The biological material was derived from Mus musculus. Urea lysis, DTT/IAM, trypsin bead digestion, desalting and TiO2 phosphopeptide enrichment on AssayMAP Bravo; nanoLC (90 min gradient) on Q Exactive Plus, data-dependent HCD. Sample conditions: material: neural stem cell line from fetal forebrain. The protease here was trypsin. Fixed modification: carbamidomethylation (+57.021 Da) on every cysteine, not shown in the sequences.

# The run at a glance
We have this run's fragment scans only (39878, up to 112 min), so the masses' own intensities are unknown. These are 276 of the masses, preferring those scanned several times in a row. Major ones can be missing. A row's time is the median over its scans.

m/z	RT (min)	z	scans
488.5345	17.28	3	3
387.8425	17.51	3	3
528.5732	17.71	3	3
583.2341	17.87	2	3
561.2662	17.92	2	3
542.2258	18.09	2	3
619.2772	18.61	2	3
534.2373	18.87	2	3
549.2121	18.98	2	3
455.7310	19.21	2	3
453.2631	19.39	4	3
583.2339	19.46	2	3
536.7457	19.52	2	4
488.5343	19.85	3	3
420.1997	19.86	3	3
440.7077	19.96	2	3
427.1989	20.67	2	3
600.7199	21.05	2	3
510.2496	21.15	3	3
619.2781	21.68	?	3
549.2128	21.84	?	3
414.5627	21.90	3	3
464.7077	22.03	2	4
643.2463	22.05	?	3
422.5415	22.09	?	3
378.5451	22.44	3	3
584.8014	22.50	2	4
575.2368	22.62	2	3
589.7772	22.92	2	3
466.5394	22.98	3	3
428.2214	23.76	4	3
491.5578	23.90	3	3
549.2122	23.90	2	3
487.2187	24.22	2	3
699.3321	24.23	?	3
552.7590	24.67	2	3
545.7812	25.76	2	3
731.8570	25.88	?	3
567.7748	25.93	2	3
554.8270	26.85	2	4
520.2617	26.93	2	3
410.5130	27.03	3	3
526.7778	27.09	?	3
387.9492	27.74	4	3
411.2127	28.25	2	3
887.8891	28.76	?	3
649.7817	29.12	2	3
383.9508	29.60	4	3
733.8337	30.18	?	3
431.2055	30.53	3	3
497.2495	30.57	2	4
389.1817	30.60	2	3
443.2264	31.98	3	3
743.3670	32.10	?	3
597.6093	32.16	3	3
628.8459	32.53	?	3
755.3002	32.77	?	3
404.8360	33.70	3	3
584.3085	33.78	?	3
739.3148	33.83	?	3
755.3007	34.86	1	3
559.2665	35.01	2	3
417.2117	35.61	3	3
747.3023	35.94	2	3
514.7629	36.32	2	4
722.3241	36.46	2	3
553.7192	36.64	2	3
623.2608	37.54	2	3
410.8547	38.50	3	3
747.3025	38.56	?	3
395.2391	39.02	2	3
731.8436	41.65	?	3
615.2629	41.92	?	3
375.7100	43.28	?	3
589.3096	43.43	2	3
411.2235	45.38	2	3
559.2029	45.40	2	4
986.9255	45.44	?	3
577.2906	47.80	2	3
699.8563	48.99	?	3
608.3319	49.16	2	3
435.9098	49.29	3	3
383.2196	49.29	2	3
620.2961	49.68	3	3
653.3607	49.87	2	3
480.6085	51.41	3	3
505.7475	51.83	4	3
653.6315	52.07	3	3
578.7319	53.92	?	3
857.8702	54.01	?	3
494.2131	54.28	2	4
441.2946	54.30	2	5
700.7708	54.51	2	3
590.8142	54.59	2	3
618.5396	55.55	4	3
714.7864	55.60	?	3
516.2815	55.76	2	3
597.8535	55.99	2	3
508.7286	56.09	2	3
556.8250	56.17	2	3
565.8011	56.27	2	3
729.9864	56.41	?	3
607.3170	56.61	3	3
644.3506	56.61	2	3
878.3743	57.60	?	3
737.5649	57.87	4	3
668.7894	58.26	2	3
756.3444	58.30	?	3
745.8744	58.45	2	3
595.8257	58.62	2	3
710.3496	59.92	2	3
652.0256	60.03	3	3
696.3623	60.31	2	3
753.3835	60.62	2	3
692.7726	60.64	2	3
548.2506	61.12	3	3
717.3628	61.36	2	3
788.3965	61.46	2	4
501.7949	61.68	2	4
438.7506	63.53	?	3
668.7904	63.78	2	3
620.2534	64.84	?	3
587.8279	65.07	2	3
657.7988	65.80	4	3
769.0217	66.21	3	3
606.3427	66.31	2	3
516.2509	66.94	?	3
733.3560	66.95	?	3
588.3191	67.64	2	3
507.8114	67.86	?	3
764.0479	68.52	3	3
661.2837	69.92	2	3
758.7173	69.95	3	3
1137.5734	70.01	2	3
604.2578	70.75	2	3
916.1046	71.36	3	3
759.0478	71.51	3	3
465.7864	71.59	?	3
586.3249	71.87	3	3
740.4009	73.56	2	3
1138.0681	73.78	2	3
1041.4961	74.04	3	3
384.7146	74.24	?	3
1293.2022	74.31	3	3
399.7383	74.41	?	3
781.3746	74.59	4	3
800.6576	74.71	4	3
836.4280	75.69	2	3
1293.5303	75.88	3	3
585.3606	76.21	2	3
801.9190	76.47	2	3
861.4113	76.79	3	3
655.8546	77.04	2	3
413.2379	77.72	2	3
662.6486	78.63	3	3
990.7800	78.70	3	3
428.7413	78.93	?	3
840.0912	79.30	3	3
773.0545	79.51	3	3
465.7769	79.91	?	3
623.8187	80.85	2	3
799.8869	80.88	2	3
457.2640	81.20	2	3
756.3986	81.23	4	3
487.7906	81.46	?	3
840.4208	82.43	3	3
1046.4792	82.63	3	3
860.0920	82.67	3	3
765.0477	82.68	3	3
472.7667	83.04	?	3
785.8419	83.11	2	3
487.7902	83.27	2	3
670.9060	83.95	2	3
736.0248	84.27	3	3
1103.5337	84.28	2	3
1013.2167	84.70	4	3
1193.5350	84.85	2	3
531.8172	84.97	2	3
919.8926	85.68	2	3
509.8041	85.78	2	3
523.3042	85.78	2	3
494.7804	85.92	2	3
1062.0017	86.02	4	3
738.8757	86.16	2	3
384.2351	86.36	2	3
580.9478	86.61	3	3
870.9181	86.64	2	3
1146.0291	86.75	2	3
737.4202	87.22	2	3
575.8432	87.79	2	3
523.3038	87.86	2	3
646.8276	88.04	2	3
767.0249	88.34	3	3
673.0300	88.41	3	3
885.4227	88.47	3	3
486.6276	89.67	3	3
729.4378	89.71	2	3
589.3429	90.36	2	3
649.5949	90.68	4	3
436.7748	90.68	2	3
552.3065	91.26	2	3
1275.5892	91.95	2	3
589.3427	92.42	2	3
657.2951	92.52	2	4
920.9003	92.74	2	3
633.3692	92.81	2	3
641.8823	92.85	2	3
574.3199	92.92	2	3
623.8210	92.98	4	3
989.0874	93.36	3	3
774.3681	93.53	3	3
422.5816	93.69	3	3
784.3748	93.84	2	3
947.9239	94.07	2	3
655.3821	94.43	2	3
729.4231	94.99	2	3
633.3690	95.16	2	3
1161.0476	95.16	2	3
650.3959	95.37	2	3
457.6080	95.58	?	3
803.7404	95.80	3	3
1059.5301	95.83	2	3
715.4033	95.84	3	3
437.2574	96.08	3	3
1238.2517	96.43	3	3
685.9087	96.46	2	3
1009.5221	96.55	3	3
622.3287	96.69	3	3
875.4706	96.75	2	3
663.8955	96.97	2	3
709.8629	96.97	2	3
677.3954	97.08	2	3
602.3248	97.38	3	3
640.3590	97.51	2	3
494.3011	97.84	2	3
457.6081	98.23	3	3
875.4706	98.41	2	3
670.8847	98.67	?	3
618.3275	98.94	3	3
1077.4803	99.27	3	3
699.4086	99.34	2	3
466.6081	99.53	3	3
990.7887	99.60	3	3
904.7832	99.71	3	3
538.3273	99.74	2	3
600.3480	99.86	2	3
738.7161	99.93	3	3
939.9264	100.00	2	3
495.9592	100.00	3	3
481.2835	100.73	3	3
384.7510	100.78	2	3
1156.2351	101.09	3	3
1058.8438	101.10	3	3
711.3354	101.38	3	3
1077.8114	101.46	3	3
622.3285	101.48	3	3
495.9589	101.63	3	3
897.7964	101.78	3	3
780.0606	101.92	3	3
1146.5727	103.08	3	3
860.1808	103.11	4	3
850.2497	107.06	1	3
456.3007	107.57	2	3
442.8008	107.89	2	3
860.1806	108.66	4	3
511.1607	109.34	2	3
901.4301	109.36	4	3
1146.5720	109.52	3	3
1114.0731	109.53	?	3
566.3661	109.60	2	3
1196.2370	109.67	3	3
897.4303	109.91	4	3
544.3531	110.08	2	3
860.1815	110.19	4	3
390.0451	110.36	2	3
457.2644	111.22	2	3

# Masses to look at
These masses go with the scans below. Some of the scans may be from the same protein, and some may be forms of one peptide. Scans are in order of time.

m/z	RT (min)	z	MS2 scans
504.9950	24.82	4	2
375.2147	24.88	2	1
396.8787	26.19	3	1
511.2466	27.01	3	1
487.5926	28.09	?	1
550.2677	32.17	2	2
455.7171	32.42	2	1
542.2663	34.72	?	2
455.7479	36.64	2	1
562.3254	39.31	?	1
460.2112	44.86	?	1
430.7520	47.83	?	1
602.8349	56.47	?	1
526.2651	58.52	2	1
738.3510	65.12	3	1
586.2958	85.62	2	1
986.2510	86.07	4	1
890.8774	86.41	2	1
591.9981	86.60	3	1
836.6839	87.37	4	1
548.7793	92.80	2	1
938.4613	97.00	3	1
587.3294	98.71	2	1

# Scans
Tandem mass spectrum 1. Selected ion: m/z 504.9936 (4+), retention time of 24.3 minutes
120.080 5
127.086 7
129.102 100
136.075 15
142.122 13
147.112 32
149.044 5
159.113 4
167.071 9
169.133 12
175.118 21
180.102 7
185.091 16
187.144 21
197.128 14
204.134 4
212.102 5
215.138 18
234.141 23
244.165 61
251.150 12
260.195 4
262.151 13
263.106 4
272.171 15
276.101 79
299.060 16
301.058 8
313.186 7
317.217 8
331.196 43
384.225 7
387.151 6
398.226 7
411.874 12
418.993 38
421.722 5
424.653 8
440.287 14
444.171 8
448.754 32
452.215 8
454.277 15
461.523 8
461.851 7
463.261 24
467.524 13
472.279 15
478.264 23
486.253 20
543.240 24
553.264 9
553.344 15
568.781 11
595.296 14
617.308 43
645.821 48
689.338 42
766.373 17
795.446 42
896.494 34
Interpretation: VPSSDGPSGPCRPPASHPSK [0.99]
Peak annotations: 147.11 (y1), 234.14 (y2), 331.20 (y3), 568.78 (y10^2), 617.31 (y11^2), 411.87 (y11^3), 645.82 (y12^2), 689.34 (y13^2), 766.37 (y15^2), 197.13 (b2), 543.24 (b6), 129.10 (y1-H2O), 313.19 (y3-H2O), 169.13 (a2), 387.15 (int PSSD), 444.17 (int PSSDG)

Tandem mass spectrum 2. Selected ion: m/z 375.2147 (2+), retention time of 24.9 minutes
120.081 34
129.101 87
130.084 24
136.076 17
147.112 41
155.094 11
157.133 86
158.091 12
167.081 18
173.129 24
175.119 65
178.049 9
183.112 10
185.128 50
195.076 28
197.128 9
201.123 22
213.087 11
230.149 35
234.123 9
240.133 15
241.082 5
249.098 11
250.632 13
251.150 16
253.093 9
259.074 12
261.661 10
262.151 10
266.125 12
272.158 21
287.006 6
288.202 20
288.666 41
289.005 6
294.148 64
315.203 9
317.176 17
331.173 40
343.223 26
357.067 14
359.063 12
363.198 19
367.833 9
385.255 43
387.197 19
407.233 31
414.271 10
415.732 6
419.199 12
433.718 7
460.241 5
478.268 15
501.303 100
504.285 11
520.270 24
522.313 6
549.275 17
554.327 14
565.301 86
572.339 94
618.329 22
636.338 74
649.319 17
Interpretation: IASAIM[Oxidation]K [0.99]
Peak annotations: 147.11 (y1), 294.15 (y2), 407.23 (y3), 478.27 (y4), 565.30 (y5), 636.34 (y6), 185.13 (b2), 272.16 (b3), 129.10 (y1-H2O), 230.15 (y2-CH4SO), 414.27 (y4-CH4SO), 501.30 (y5-CH4SO), 572.34 (y6-CH4SO), 618.33 (y6-H2O), 157.13 (a2)

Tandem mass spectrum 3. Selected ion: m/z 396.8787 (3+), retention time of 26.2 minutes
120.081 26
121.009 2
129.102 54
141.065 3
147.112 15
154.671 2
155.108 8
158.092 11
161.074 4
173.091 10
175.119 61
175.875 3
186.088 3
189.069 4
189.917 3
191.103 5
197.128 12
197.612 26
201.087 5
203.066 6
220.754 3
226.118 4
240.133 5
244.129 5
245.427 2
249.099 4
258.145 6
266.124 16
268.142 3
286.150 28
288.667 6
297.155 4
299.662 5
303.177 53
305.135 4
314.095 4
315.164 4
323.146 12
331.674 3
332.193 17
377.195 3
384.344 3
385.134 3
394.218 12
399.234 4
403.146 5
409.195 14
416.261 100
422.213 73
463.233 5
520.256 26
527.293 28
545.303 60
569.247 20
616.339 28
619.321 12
Interpretation: DSKALEELQR [0.99]
Peak annotations: 175.12 (y1), 303.18 (y2), 416.26 (y3), 545.30 (y4), 394.22 (y6^2), 203.07 (b2), 258.15 (b5^2), 158.09 (y1-NH3), 286.15 (y2-NH3), 399.23 (y3-NH3), 527.29 (y4-H2O)

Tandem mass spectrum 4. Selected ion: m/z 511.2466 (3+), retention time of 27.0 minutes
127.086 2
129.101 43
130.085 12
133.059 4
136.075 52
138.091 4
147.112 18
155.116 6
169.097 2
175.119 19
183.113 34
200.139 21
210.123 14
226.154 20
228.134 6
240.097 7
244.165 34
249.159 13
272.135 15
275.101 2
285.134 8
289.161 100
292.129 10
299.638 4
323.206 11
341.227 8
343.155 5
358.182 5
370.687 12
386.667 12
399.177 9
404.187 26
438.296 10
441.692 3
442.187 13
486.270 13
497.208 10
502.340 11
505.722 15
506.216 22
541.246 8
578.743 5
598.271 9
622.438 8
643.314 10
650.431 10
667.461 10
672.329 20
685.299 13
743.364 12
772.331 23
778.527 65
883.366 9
Interpretation: QVLYQQSSGHN[Deamidated]NR [0.98]
Peak annotations: 175.12 (y1), 289.16 (y2), 404.19 (y3), 541.25 (y4), 598.27 (y5), 299.64 (y5^2), 685.30 (y6), 343.16 (y6^2), 772.33 (y7), 386.67 (y7^2), 228.13 (b2), 272.14 (y2-NH3), 883.37 (y8-NH3), 441.69 (y8-H2O^2), 442.19 (y8-NH3^2), 505.72 (y9-H2O^2), 506.22 (y9-NH3^2), 210.12 (b2-H2O), 323.21 (b3-H2O), 486.27 (b4-H2O), 743.36 (b6-NH3), 200.14 (a2), 292.13 (int YQ), 136.08 (immonium Y)

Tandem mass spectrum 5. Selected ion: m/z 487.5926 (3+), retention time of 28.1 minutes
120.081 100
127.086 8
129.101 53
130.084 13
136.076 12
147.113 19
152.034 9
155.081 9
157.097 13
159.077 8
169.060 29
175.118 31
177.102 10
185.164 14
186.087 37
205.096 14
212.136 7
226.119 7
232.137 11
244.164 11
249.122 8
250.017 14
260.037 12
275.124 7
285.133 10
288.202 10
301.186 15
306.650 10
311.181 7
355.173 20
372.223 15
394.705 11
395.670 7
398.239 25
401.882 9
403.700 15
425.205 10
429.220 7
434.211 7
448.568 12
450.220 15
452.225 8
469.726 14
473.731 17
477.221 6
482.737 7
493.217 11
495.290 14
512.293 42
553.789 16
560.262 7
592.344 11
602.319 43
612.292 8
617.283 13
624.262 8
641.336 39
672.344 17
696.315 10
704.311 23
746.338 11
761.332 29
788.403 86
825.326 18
Interpretation: VGTPTRPCPPPPGK [0.99]
Peak annotations: 147.11 (y1), 301.19 (y3), 398.24 (y4), 495.29 (y5), 592.34 (y6), 553.79 (y10^2), 602.32 (y11^2), 401.88 (y11^3), 157.10 (b2), 130.08 (y1-NH3), 672.34 (y13-H2O^2), 129.10 (a2), 612.29 (int PTRPC)

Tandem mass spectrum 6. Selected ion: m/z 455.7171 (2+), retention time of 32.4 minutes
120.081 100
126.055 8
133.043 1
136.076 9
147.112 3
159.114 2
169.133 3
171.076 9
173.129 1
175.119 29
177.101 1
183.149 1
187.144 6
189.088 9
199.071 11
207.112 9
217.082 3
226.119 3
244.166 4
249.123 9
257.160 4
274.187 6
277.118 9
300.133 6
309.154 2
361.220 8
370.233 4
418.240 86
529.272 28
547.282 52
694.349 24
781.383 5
Interpretation: ESFEGSVR [0.99]
Peak annotations: 175.12 (y1), 274.19 (y2), 361.22 (y3), 418.24 (y4), 547.28 (y5), 694.35 (y6), 781.38 (y7), 217.08 (b2), 257.16 (y2-NH3), 529.27 (y5-H2O), 199.07 (b2-H2O), 189.09 (a2), 249.12 (int FE-CO), 277.12 (int FE), 120.08 (immonium F)

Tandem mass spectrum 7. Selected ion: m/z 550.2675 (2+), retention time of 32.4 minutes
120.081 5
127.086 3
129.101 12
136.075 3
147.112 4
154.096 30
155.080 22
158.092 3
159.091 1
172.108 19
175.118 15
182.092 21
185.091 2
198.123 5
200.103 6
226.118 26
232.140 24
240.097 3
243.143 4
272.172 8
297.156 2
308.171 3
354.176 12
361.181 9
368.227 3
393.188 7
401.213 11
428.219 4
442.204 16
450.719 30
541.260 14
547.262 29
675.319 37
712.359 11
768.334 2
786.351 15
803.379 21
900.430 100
Interpretation: QAPQQWEGR [0.99]
Peak annotations: 175.12 (y1), 232.14 (y2), 361.18 (y3), 547.26 (y4), 675.32 (y5), 803.38 (y6), 900.43 (y7), 450.72 (y7^2), 200.10 (b2), 297.16 (b3), 158.09 (y1-NH3), 786.35 (y6-NH3), 393.19 (y6-H2O^2), 442.20 (y7-NH3^2), 182.09 (b2-H2O), 172.11 (a2), 541.26 (parent-H2O^2), 198.12 (int PQ-CO), 226.12 (int PQ), 354.18 (int PQQ), 159.09 (immonium W)

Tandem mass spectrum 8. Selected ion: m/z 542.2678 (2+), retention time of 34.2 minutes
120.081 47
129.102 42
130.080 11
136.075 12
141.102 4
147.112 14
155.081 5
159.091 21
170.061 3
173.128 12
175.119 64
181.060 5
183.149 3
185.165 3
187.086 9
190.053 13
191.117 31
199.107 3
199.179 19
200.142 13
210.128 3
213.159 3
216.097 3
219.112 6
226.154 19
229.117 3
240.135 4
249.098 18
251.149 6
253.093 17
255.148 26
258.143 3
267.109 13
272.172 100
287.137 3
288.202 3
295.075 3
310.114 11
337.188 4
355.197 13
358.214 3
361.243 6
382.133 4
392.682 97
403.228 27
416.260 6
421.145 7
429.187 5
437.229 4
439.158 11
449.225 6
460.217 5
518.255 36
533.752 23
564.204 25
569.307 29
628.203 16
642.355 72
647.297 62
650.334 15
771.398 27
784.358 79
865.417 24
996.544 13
Interpretation: WIHEDVER [0.90]
Peak annotations: 175.12 (y1), 403.23 (y3), 518.26 (y4), 647.30 (y5), 784.36 (y6), 392.68 (y6^2), 449.23 (y7^2), 437.23 (b3), 287.14 (y2-NH3), 272.17 (a2), 533.75 (parent-NH3^2), 229.12 (int VE), 249.10 (int HE-H2O), 251.15 (int IH), 267.11 (int HE), 382.13 (int HED), 159.09 (immonium W)

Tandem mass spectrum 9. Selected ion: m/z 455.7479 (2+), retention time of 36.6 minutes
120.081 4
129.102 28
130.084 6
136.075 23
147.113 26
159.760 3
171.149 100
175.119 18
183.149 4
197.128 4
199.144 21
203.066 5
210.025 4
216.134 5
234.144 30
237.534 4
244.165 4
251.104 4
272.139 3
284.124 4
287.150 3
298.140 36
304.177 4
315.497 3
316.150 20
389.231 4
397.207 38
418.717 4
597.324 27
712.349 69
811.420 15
Interpretation: VVDSLYSK [0.99]
Peak annotations: 147.11 (y1), 234.14 (y2), 397.21 (y3), 597.32 (y5), 712.35 (y6), 811.42 (y7), 199.14 (b2), 129.10 (y1-H2O), 130.08 (y1-NH3), 216.13 (y2-H2O), 171.15 (a2), 203.07 (int DS), 251.10 (int YS), 298.14 (int DSL-H2O), 316.15 (int DSL), 136.08 (immonium Y)

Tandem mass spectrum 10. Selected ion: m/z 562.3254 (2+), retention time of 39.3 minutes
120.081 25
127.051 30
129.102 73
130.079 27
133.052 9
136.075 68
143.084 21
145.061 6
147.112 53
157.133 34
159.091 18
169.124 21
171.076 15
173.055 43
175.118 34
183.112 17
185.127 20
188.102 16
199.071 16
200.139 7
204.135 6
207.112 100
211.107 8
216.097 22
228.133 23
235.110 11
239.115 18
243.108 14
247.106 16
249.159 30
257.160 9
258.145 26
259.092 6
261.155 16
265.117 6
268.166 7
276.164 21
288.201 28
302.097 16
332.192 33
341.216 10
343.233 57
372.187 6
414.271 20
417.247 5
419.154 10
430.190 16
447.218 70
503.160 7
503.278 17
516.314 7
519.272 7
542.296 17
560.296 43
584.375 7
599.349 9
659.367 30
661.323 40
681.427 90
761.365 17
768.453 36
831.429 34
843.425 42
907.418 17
Interpretation: LNQSPGLAPVK [0.99]
Peak annotations: 147.11 (y1), 343.23 (y3), 414.27 (y4), 584.38 (y6), 681.43 (y7), 341.22 (y7^2), 768.45 (y8), 228.13 (b2), 129.10 (y1-H2O), 211.11 (b2-NH3), 200.14 (a2)

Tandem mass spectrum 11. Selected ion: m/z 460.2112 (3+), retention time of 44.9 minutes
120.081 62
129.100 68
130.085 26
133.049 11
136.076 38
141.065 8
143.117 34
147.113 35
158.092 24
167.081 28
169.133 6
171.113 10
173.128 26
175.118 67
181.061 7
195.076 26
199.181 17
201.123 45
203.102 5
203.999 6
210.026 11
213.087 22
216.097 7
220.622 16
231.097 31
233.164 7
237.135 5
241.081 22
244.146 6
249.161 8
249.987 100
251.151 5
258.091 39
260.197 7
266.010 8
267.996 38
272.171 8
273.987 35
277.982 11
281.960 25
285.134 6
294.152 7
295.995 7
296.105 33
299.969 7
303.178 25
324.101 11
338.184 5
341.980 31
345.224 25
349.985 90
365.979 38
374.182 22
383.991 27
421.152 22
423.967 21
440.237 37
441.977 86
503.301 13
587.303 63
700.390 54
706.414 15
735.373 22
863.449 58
Interpretation: EEPCYIFHQR [0.99]
Peak annotations: 175.12 (y1), 303.18 (y2), 440.24 (y3), 220.62 (y3^2), 587.30 (y4), 294.15 (y4^2), 700.39 (y5), 863.45 (y6), 374.18 (y8^3), 158.09 (y1-NH3), 241.08 (b2-H2O), 231.10 (a2), 421.15 (int PCY), 120.08 (immonium F), 136.08 (immonium Y)

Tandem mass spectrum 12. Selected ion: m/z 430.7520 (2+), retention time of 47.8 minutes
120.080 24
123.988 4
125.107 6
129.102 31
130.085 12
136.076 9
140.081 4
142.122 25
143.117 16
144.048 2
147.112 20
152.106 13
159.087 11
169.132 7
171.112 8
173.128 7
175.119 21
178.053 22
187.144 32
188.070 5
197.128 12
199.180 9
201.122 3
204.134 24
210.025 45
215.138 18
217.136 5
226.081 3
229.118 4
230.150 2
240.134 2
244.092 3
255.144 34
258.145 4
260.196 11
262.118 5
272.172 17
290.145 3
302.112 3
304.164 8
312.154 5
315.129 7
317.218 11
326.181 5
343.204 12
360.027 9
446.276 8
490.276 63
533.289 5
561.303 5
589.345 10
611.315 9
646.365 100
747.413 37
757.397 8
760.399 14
Interpretation: LTGVFAPR [0.90]
Peak annotations: 175.12 (y1), 272.17 (y2), 343.20 (y3), 490.28 (y4), 646.37 (y6), 747.41 (y7), 215.14 (b2), 255.14 (y2-NH3), 326.18 (y3-NH3), 197.13 (b2-H2O), 187.14 (a2), 240.13 (int TGV-H2O), 258.15 (int TGV), 304.16 (int GVF), 120.08 (immonium F)

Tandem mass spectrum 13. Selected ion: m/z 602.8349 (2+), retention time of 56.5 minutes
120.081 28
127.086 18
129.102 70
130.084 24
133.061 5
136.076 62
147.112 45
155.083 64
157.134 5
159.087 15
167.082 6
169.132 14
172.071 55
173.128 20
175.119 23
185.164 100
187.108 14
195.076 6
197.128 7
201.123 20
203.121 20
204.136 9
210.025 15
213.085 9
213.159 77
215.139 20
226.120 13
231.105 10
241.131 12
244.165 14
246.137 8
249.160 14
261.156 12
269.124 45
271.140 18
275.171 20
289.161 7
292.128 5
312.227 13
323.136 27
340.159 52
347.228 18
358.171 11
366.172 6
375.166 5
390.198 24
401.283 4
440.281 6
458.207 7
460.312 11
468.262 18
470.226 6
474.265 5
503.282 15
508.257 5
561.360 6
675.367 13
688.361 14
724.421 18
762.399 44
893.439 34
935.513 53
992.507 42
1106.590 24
Interpretation: VIVMSATLDAGK [0.99]
Peak annotations: 147.11 (y1), 204.14 (y2), 275.17 (y3), 390.20 (y4), 503.28 (y5), 675.37 (y7), 762.40 (y8), 893.44 (y9), 992.51 (y10), 213.16 (b2), 312.23 (b3), 129.10 (y1-H2O), 130.08 (y1-NH3), 187.11 (y2-NH3), 185.16 (a2)

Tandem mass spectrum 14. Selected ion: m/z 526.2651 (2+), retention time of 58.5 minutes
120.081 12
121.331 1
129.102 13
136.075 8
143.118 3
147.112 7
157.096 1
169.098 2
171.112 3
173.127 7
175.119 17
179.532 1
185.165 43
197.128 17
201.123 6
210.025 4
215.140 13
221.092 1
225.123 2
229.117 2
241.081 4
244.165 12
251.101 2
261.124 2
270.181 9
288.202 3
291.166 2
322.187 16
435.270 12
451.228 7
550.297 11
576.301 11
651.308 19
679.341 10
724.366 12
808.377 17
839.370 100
Interpretation: VLGMAEEFR [0.99]
Peak annotations: 175.12 (y1), 322.19 (y2), 451.23 (y3), 651.31 (y5), 839.37 (y7), 270.18 (b3), 185.17 (a2), 143.12 (int LG-CO), 171.11 (int LG), 120.08 (immonium F)

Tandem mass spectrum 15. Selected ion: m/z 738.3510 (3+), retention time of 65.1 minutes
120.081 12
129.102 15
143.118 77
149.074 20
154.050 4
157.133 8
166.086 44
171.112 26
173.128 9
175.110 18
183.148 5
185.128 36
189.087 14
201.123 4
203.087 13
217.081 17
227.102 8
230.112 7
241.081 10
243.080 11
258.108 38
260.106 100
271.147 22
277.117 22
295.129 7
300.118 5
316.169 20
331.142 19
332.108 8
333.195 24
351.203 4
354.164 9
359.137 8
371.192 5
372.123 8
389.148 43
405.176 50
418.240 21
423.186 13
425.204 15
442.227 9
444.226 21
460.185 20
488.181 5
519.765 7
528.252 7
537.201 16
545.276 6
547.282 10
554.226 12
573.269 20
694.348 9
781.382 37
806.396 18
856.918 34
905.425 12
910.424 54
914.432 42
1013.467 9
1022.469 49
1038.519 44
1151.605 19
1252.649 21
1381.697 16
Compared with scan 6, the neutral mass is about 1302.61 Da heavier. The peaks in common include that scan's y4, y5, y6 and y7.
Interpretation: GLSENTTEETLKESFEGSVR [0.90]
Peak annotations: 418.24 (y4), 547.28 (y5), 694.35 (y6), 781.38 (y7), 910.42 (y8), 1038.52 (y9), 519.77 (y9^2), 1151.61 (y10), 1252.65 (y11), 1381.70 (y12), 806.40 (y14^2), 856.92 (y15^2), 171.11 (b2), 905.43 (y16-NH3^2), 1013.47 (y18-NH3^2), 143.12 (a2), 120.08 (immonium F)

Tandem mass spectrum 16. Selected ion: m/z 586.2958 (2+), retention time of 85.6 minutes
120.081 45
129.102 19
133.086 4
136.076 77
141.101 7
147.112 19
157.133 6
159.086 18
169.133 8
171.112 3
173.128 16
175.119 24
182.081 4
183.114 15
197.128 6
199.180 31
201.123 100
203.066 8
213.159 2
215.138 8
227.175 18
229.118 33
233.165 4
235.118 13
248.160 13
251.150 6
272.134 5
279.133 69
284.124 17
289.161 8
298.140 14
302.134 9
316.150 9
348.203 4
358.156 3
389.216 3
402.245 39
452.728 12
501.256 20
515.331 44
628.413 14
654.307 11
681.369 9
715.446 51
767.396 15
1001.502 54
Interpretation: unassigned

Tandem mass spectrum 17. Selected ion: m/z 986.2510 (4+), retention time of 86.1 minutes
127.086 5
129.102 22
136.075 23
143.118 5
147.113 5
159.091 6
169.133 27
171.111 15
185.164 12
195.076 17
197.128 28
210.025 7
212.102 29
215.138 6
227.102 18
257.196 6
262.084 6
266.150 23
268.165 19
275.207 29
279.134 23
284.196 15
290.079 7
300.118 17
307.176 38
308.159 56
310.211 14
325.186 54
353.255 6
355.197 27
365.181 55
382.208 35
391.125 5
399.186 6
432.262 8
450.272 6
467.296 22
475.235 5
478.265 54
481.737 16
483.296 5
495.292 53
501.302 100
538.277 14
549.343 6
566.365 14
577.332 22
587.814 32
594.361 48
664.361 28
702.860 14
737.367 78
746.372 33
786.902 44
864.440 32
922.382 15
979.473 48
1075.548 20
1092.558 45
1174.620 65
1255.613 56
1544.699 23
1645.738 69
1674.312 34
Interpretation: NPLGLVPVLENSQGHLVTESVITCEYLDEAYPEKK [0.90]
Peak annotations: 147.11 (y1), 275.21 (y2), 501.30 (y4), 664.36 (y5), 864.44 (y7), 979.47 (y8), 1092.56 (y9), 1255.61 (y10), 1544.70 (y12), 1645.74 (y13), 212.10 (b2), 325.19 (b3), 382.21 (b4), 495.29 (b5), 594.36 (b6), 129.10 (y1-H2O), 257.20 (y2-H2O), 483.30 (y4-H2O), 195.08 (b2-NH3), 307.18 (b3-H2O), 308.16 (b3-NH3), 365.18 (b4-NH3), 478.27 (b5-NH3), 577.33 (b6-NH3), 467.30 (a5), 566.37 (a6), 143.12 (int LG-CO), 169.13 (int VP-CO), 171.11 (int LG), 197.13 (int VP), 215.14 (int IT), 227.10 (int PE), 262.08 (int TC), 268.17 (int PLG), 284.20 (int LGL), 290.08 (int CE), 310.21 (int LVP), 355.20 (int PEK), 391.13 (int TCE), 136.08 (immonium Y)

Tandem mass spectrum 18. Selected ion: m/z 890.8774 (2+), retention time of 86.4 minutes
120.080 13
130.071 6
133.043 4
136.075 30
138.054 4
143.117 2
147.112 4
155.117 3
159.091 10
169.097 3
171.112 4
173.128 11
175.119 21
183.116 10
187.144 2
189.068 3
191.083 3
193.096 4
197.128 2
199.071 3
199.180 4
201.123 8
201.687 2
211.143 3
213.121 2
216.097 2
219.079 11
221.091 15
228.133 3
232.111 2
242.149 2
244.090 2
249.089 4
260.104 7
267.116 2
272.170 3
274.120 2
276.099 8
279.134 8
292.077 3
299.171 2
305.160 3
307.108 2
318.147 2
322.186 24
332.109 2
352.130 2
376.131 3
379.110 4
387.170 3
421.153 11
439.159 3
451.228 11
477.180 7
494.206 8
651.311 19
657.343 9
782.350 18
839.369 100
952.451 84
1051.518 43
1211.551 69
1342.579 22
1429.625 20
Against scan 14, the neutral mass is about 729.22 Da heavier. The peaks in common include scan 14's y1, y2, y3, y5 and y7.
Interpretation: YGMSMCVLGMAEEFR [0.99]
Peak annotations: 175.12 (y1), 322.19 (y2), 451.23 (y3), 651.31 (y5), 782.35 (y6), 839.37 (y7), 952.45 (y8), 1051.52 (y9), 1211.55 (y10), 1342.58 (y11), 1429.63 (y12), 221.09 (b2), 352.13 (b3), 439.16 (b4), 305.16 (y2-NH3), 421.15 (b4-H2O), 193.10 (a2), 143.12 (int LG-CO), 171.11 (int LG), 189.07 (int GM), 191.08 (int MS-CO), 219.08 (int MS), 232.11 (int CV-CO), 260.10 (int CV), 276.10 (int GMS), 292.08 (int MC), 379.11 (int SMC), 120.08 (immonium F), 133.04 (immonium C(cam)), 136.08 (immonium Y)

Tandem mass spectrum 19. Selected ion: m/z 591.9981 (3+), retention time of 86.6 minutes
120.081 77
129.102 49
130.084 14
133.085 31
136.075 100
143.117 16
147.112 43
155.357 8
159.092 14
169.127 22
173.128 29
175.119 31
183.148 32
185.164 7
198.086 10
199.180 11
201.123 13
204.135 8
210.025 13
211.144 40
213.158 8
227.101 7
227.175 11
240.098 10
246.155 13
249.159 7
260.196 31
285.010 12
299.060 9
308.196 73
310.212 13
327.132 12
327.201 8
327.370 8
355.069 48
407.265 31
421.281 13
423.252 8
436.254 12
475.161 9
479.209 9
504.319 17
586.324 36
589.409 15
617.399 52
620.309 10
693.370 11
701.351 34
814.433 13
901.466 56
Interpretation: LPVPPLQQSLDYYLK [0.99]
Peak annotations: 147.11 (y1), 260.20 (y2), 586.32 (y4), 701.35 (y5), 814.43 (y6), 901.47 (y7), 211.14 (b2), 310.21 (b3), 407.27 (b4), 504.32 (b5), 617.40 (b6), 129.10 (y1-H2O), 130.08 (y1-NH3), 183.15 (a2), 589.41 (a6), 173.13 (int SL-CO), 201.12 (int SL), 308.20 (int PPL), 327.13 (int YY), 436.25 (int PPLQ), 479.21 (int SLDY), 136.08 (immonium Y)

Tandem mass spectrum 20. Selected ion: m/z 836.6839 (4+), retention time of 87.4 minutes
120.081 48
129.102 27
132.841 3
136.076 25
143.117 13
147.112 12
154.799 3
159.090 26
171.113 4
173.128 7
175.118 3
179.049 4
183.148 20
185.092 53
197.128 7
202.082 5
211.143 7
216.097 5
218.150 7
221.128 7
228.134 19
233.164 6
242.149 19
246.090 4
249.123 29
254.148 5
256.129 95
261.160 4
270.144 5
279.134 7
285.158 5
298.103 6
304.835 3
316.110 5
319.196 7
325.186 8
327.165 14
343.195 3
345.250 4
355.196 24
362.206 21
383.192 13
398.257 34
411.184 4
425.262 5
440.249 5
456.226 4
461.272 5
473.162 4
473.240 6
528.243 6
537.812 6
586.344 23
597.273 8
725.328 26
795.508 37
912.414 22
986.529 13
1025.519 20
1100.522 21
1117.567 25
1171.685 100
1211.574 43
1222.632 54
Interpretation: [Acetyl]-AAAVNSGSSLPLFDCPTWAGKPPPGLHLDVVK [0.90]
Peak annotations: 147.11 (y1), 345.25 (y3), 173.13 (y3^2), 537.81 (y10^2), 1171.69 (y11), 586.34 (y11^2), 986.53 (y18^2), 1117.57 (y20^2), 1222.63 (y22^2), 185.09 (b2), 256.13 (b3), 355.20 (b4), 129.10 (y1-H2O), 228.13 (a3), 143.12 (int AV-CO), 171.11 (int AV), 183.15 (int LP-CO), 202.08 (int NS), 211.14 (int LP), 233.16 (int LF-CO), 242.15 (int AAV), 261.16 (int LF), 285.16 (int AVN), 456.23 (int PTWA), 473.24 (int PLFD), 120.08 (immonium F), 159.09 (immonium W)

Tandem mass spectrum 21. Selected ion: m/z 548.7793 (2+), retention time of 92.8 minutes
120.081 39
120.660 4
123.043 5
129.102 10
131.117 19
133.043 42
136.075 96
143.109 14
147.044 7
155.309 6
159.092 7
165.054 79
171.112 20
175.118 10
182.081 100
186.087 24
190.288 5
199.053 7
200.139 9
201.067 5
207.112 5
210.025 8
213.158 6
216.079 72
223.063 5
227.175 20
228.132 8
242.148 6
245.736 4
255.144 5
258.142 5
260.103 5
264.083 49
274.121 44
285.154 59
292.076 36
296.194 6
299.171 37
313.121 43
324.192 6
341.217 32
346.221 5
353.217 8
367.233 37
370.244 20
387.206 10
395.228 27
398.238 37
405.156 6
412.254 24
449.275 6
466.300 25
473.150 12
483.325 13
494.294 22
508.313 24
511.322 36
Interpretation: VANLLLCMY [0.99]
Peak annotations: 182.08 (y1), 313.12 (y2), 473.15 (y3), 171.11 (b2), 285.15 (b3), 398.24 (b4), 511.32 (b5), 494.29 (b5-NH3), 370.24 (a4), 483.33 (a5), 299.17 (int ANL), 341.22 (int NLL), 387.21 (int LLC), 412.25 (int ANLL), 133.04 (immonium C(cam)), 136.08 (immonium Y)

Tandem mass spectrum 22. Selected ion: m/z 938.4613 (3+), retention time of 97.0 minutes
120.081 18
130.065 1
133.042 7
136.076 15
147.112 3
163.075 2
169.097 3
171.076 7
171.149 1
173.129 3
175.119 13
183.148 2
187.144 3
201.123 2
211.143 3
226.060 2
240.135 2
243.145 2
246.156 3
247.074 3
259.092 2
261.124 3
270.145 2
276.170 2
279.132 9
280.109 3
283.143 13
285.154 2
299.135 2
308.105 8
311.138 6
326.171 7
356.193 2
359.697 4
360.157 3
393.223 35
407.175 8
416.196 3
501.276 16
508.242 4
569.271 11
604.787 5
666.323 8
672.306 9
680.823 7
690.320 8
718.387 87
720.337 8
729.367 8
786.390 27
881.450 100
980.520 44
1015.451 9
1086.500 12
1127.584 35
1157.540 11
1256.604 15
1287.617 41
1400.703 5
Interpretation: N[Deamidated]MITGTAPLDGCILVVAANDGPMPQTR [0.85]
Peak annotations: 175.12 (y1), 276.17 (y2), 501.28 (y4), 729.37 (y6), 786.39 (y7), 1015.45 (y9), 508.24 (y9^2), 1086.50 (y10), 1157.54 (y11), 1256.60 (y12), 247.07 (b2), 360.16 (b3), 690.32 (b7), 672.31 (b7-H2O), 270.15 (int TAP), 326.17 (int PLD), 356.19 (int VAAN), 133.04 (immonium C(cam))

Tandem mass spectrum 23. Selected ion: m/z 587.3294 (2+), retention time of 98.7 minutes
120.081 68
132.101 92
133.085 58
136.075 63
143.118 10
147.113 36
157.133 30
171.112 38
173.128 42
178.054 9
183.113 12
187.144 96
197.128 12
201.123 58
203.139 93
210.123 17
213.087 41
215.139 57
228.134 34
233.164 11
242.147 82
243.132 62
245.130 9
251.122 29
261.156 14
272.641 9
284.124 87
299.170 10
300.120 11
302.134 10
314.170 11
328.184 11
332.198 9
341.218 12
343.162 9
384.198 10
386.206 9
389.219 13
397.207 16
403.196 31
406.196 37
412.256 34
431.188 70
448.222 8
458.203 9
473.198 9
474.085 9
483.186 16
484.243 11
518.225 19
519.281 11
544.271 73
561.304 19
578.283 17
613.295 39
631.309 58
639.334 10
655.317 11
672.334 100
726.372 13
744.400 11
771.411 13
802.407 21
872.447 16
Interpretation: LSPDAFIQVAL [0.99]
Peak annotations: 132.10 (y1), 203.14 (y2), 201.12 (b2), 484.24 (b5), 631.31 (b6), 744.40 (b7), 872.45 (b8), 412.26 (y4-H2O), 183.11 (b2-H2O), 613.30 (b6-H2O), 726.37 (b7-H2O), 173.13 (a2), 284.12 (int PDA), 299.17 (int QVA), 300.12 (int SPD), 332.20 (int AFI), 341.22 (int IQV), 389.22 (int FIQ), 672.33 (int PDAFIQ), 120.08 (immonium F)

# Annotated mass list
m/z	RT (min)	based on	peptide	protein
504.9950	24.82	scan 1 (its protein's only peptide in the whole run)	VPSSDGPSGPCRPPASHPSK	R3hcc1 (rests on one peptide)
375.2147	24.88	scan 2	IASAIM[Oxidation]K	Fh
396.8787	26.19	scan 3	DSKALEELQR	Ckap4
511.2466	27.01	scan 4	QVLYQQSSGHN[Deamidated]NR	Epdr1
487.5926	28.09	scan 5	VGTPTRPCPPPPGK	Eps15
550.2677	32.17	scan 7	QAPQQWEGR	Epdr1
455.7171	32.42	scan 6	ESFEGSVR	Ncl
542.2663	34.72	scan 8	WIHEDVER	Calu
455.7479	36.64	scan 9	VVDSLYSK	Psmd11
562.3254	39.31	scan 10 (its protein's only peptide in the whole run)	LNQSPGLAPVK	Adnp (rests on one peptide)
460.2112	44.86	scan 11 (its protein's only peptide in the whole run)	EEPCYIFHQR	Mrpl37 (rests on one peptide)
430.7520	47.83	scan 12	LTGVFAPR	-
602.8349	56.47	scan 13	VIVMSATLDAGK	Dhx15
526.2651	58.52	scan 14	VLGMAEEFR	Hsdl2
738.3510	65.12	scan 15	GLSENTTEETLKESFEGSVR	a variant or close relative of Ncl
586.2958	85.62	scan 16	unassigned	-
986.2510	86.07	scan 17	NPLGLVPVLENSQGHLVTESVITCEYLDEAYPEKK	Gsto1
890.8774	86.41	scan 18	YGMSMCVLGMAEEFR	Hsdl2
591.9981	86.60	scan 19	LPVPPLQQSLDYYLK	Crat
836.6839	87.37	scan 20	[Acetyl]-AAAVNSGSSLPLFDCPTWAGKPPPGLHLDVVK	Ppp1r8
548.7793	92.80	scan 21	VANLLLCMY	Lamtor2
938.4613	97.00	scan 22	N[Deamidated]MITGTAPLDGCILVVAANDGPMPQTR	Tufm
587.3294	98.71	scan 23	LSPDAFIQVAL	Crat

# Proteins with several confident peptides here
- Scans 4 and 7: 2 peptides of Mammalian ependymin-related protein 1 (Epdr1, Q99M71). These scans cover residues 43-64 of its 224 residues.
- Scans 6 and 15: 2 peptides of Nucleolin (Ncl, P09405) or of its close relatives.
- Scans 14 and 18: 2 peptides of Hydroxysteroid dehydrogenase-like protein 2 (Hsdl2, Q2TPA8). These scans cover residues 173-187 of its 490 residues.
- Scans 19 and 23: 2 peptides of Carnitine O-acetyltransferase (Crat, P47934). These scans cover residues 38-52 and 427-437 of its 626 residues.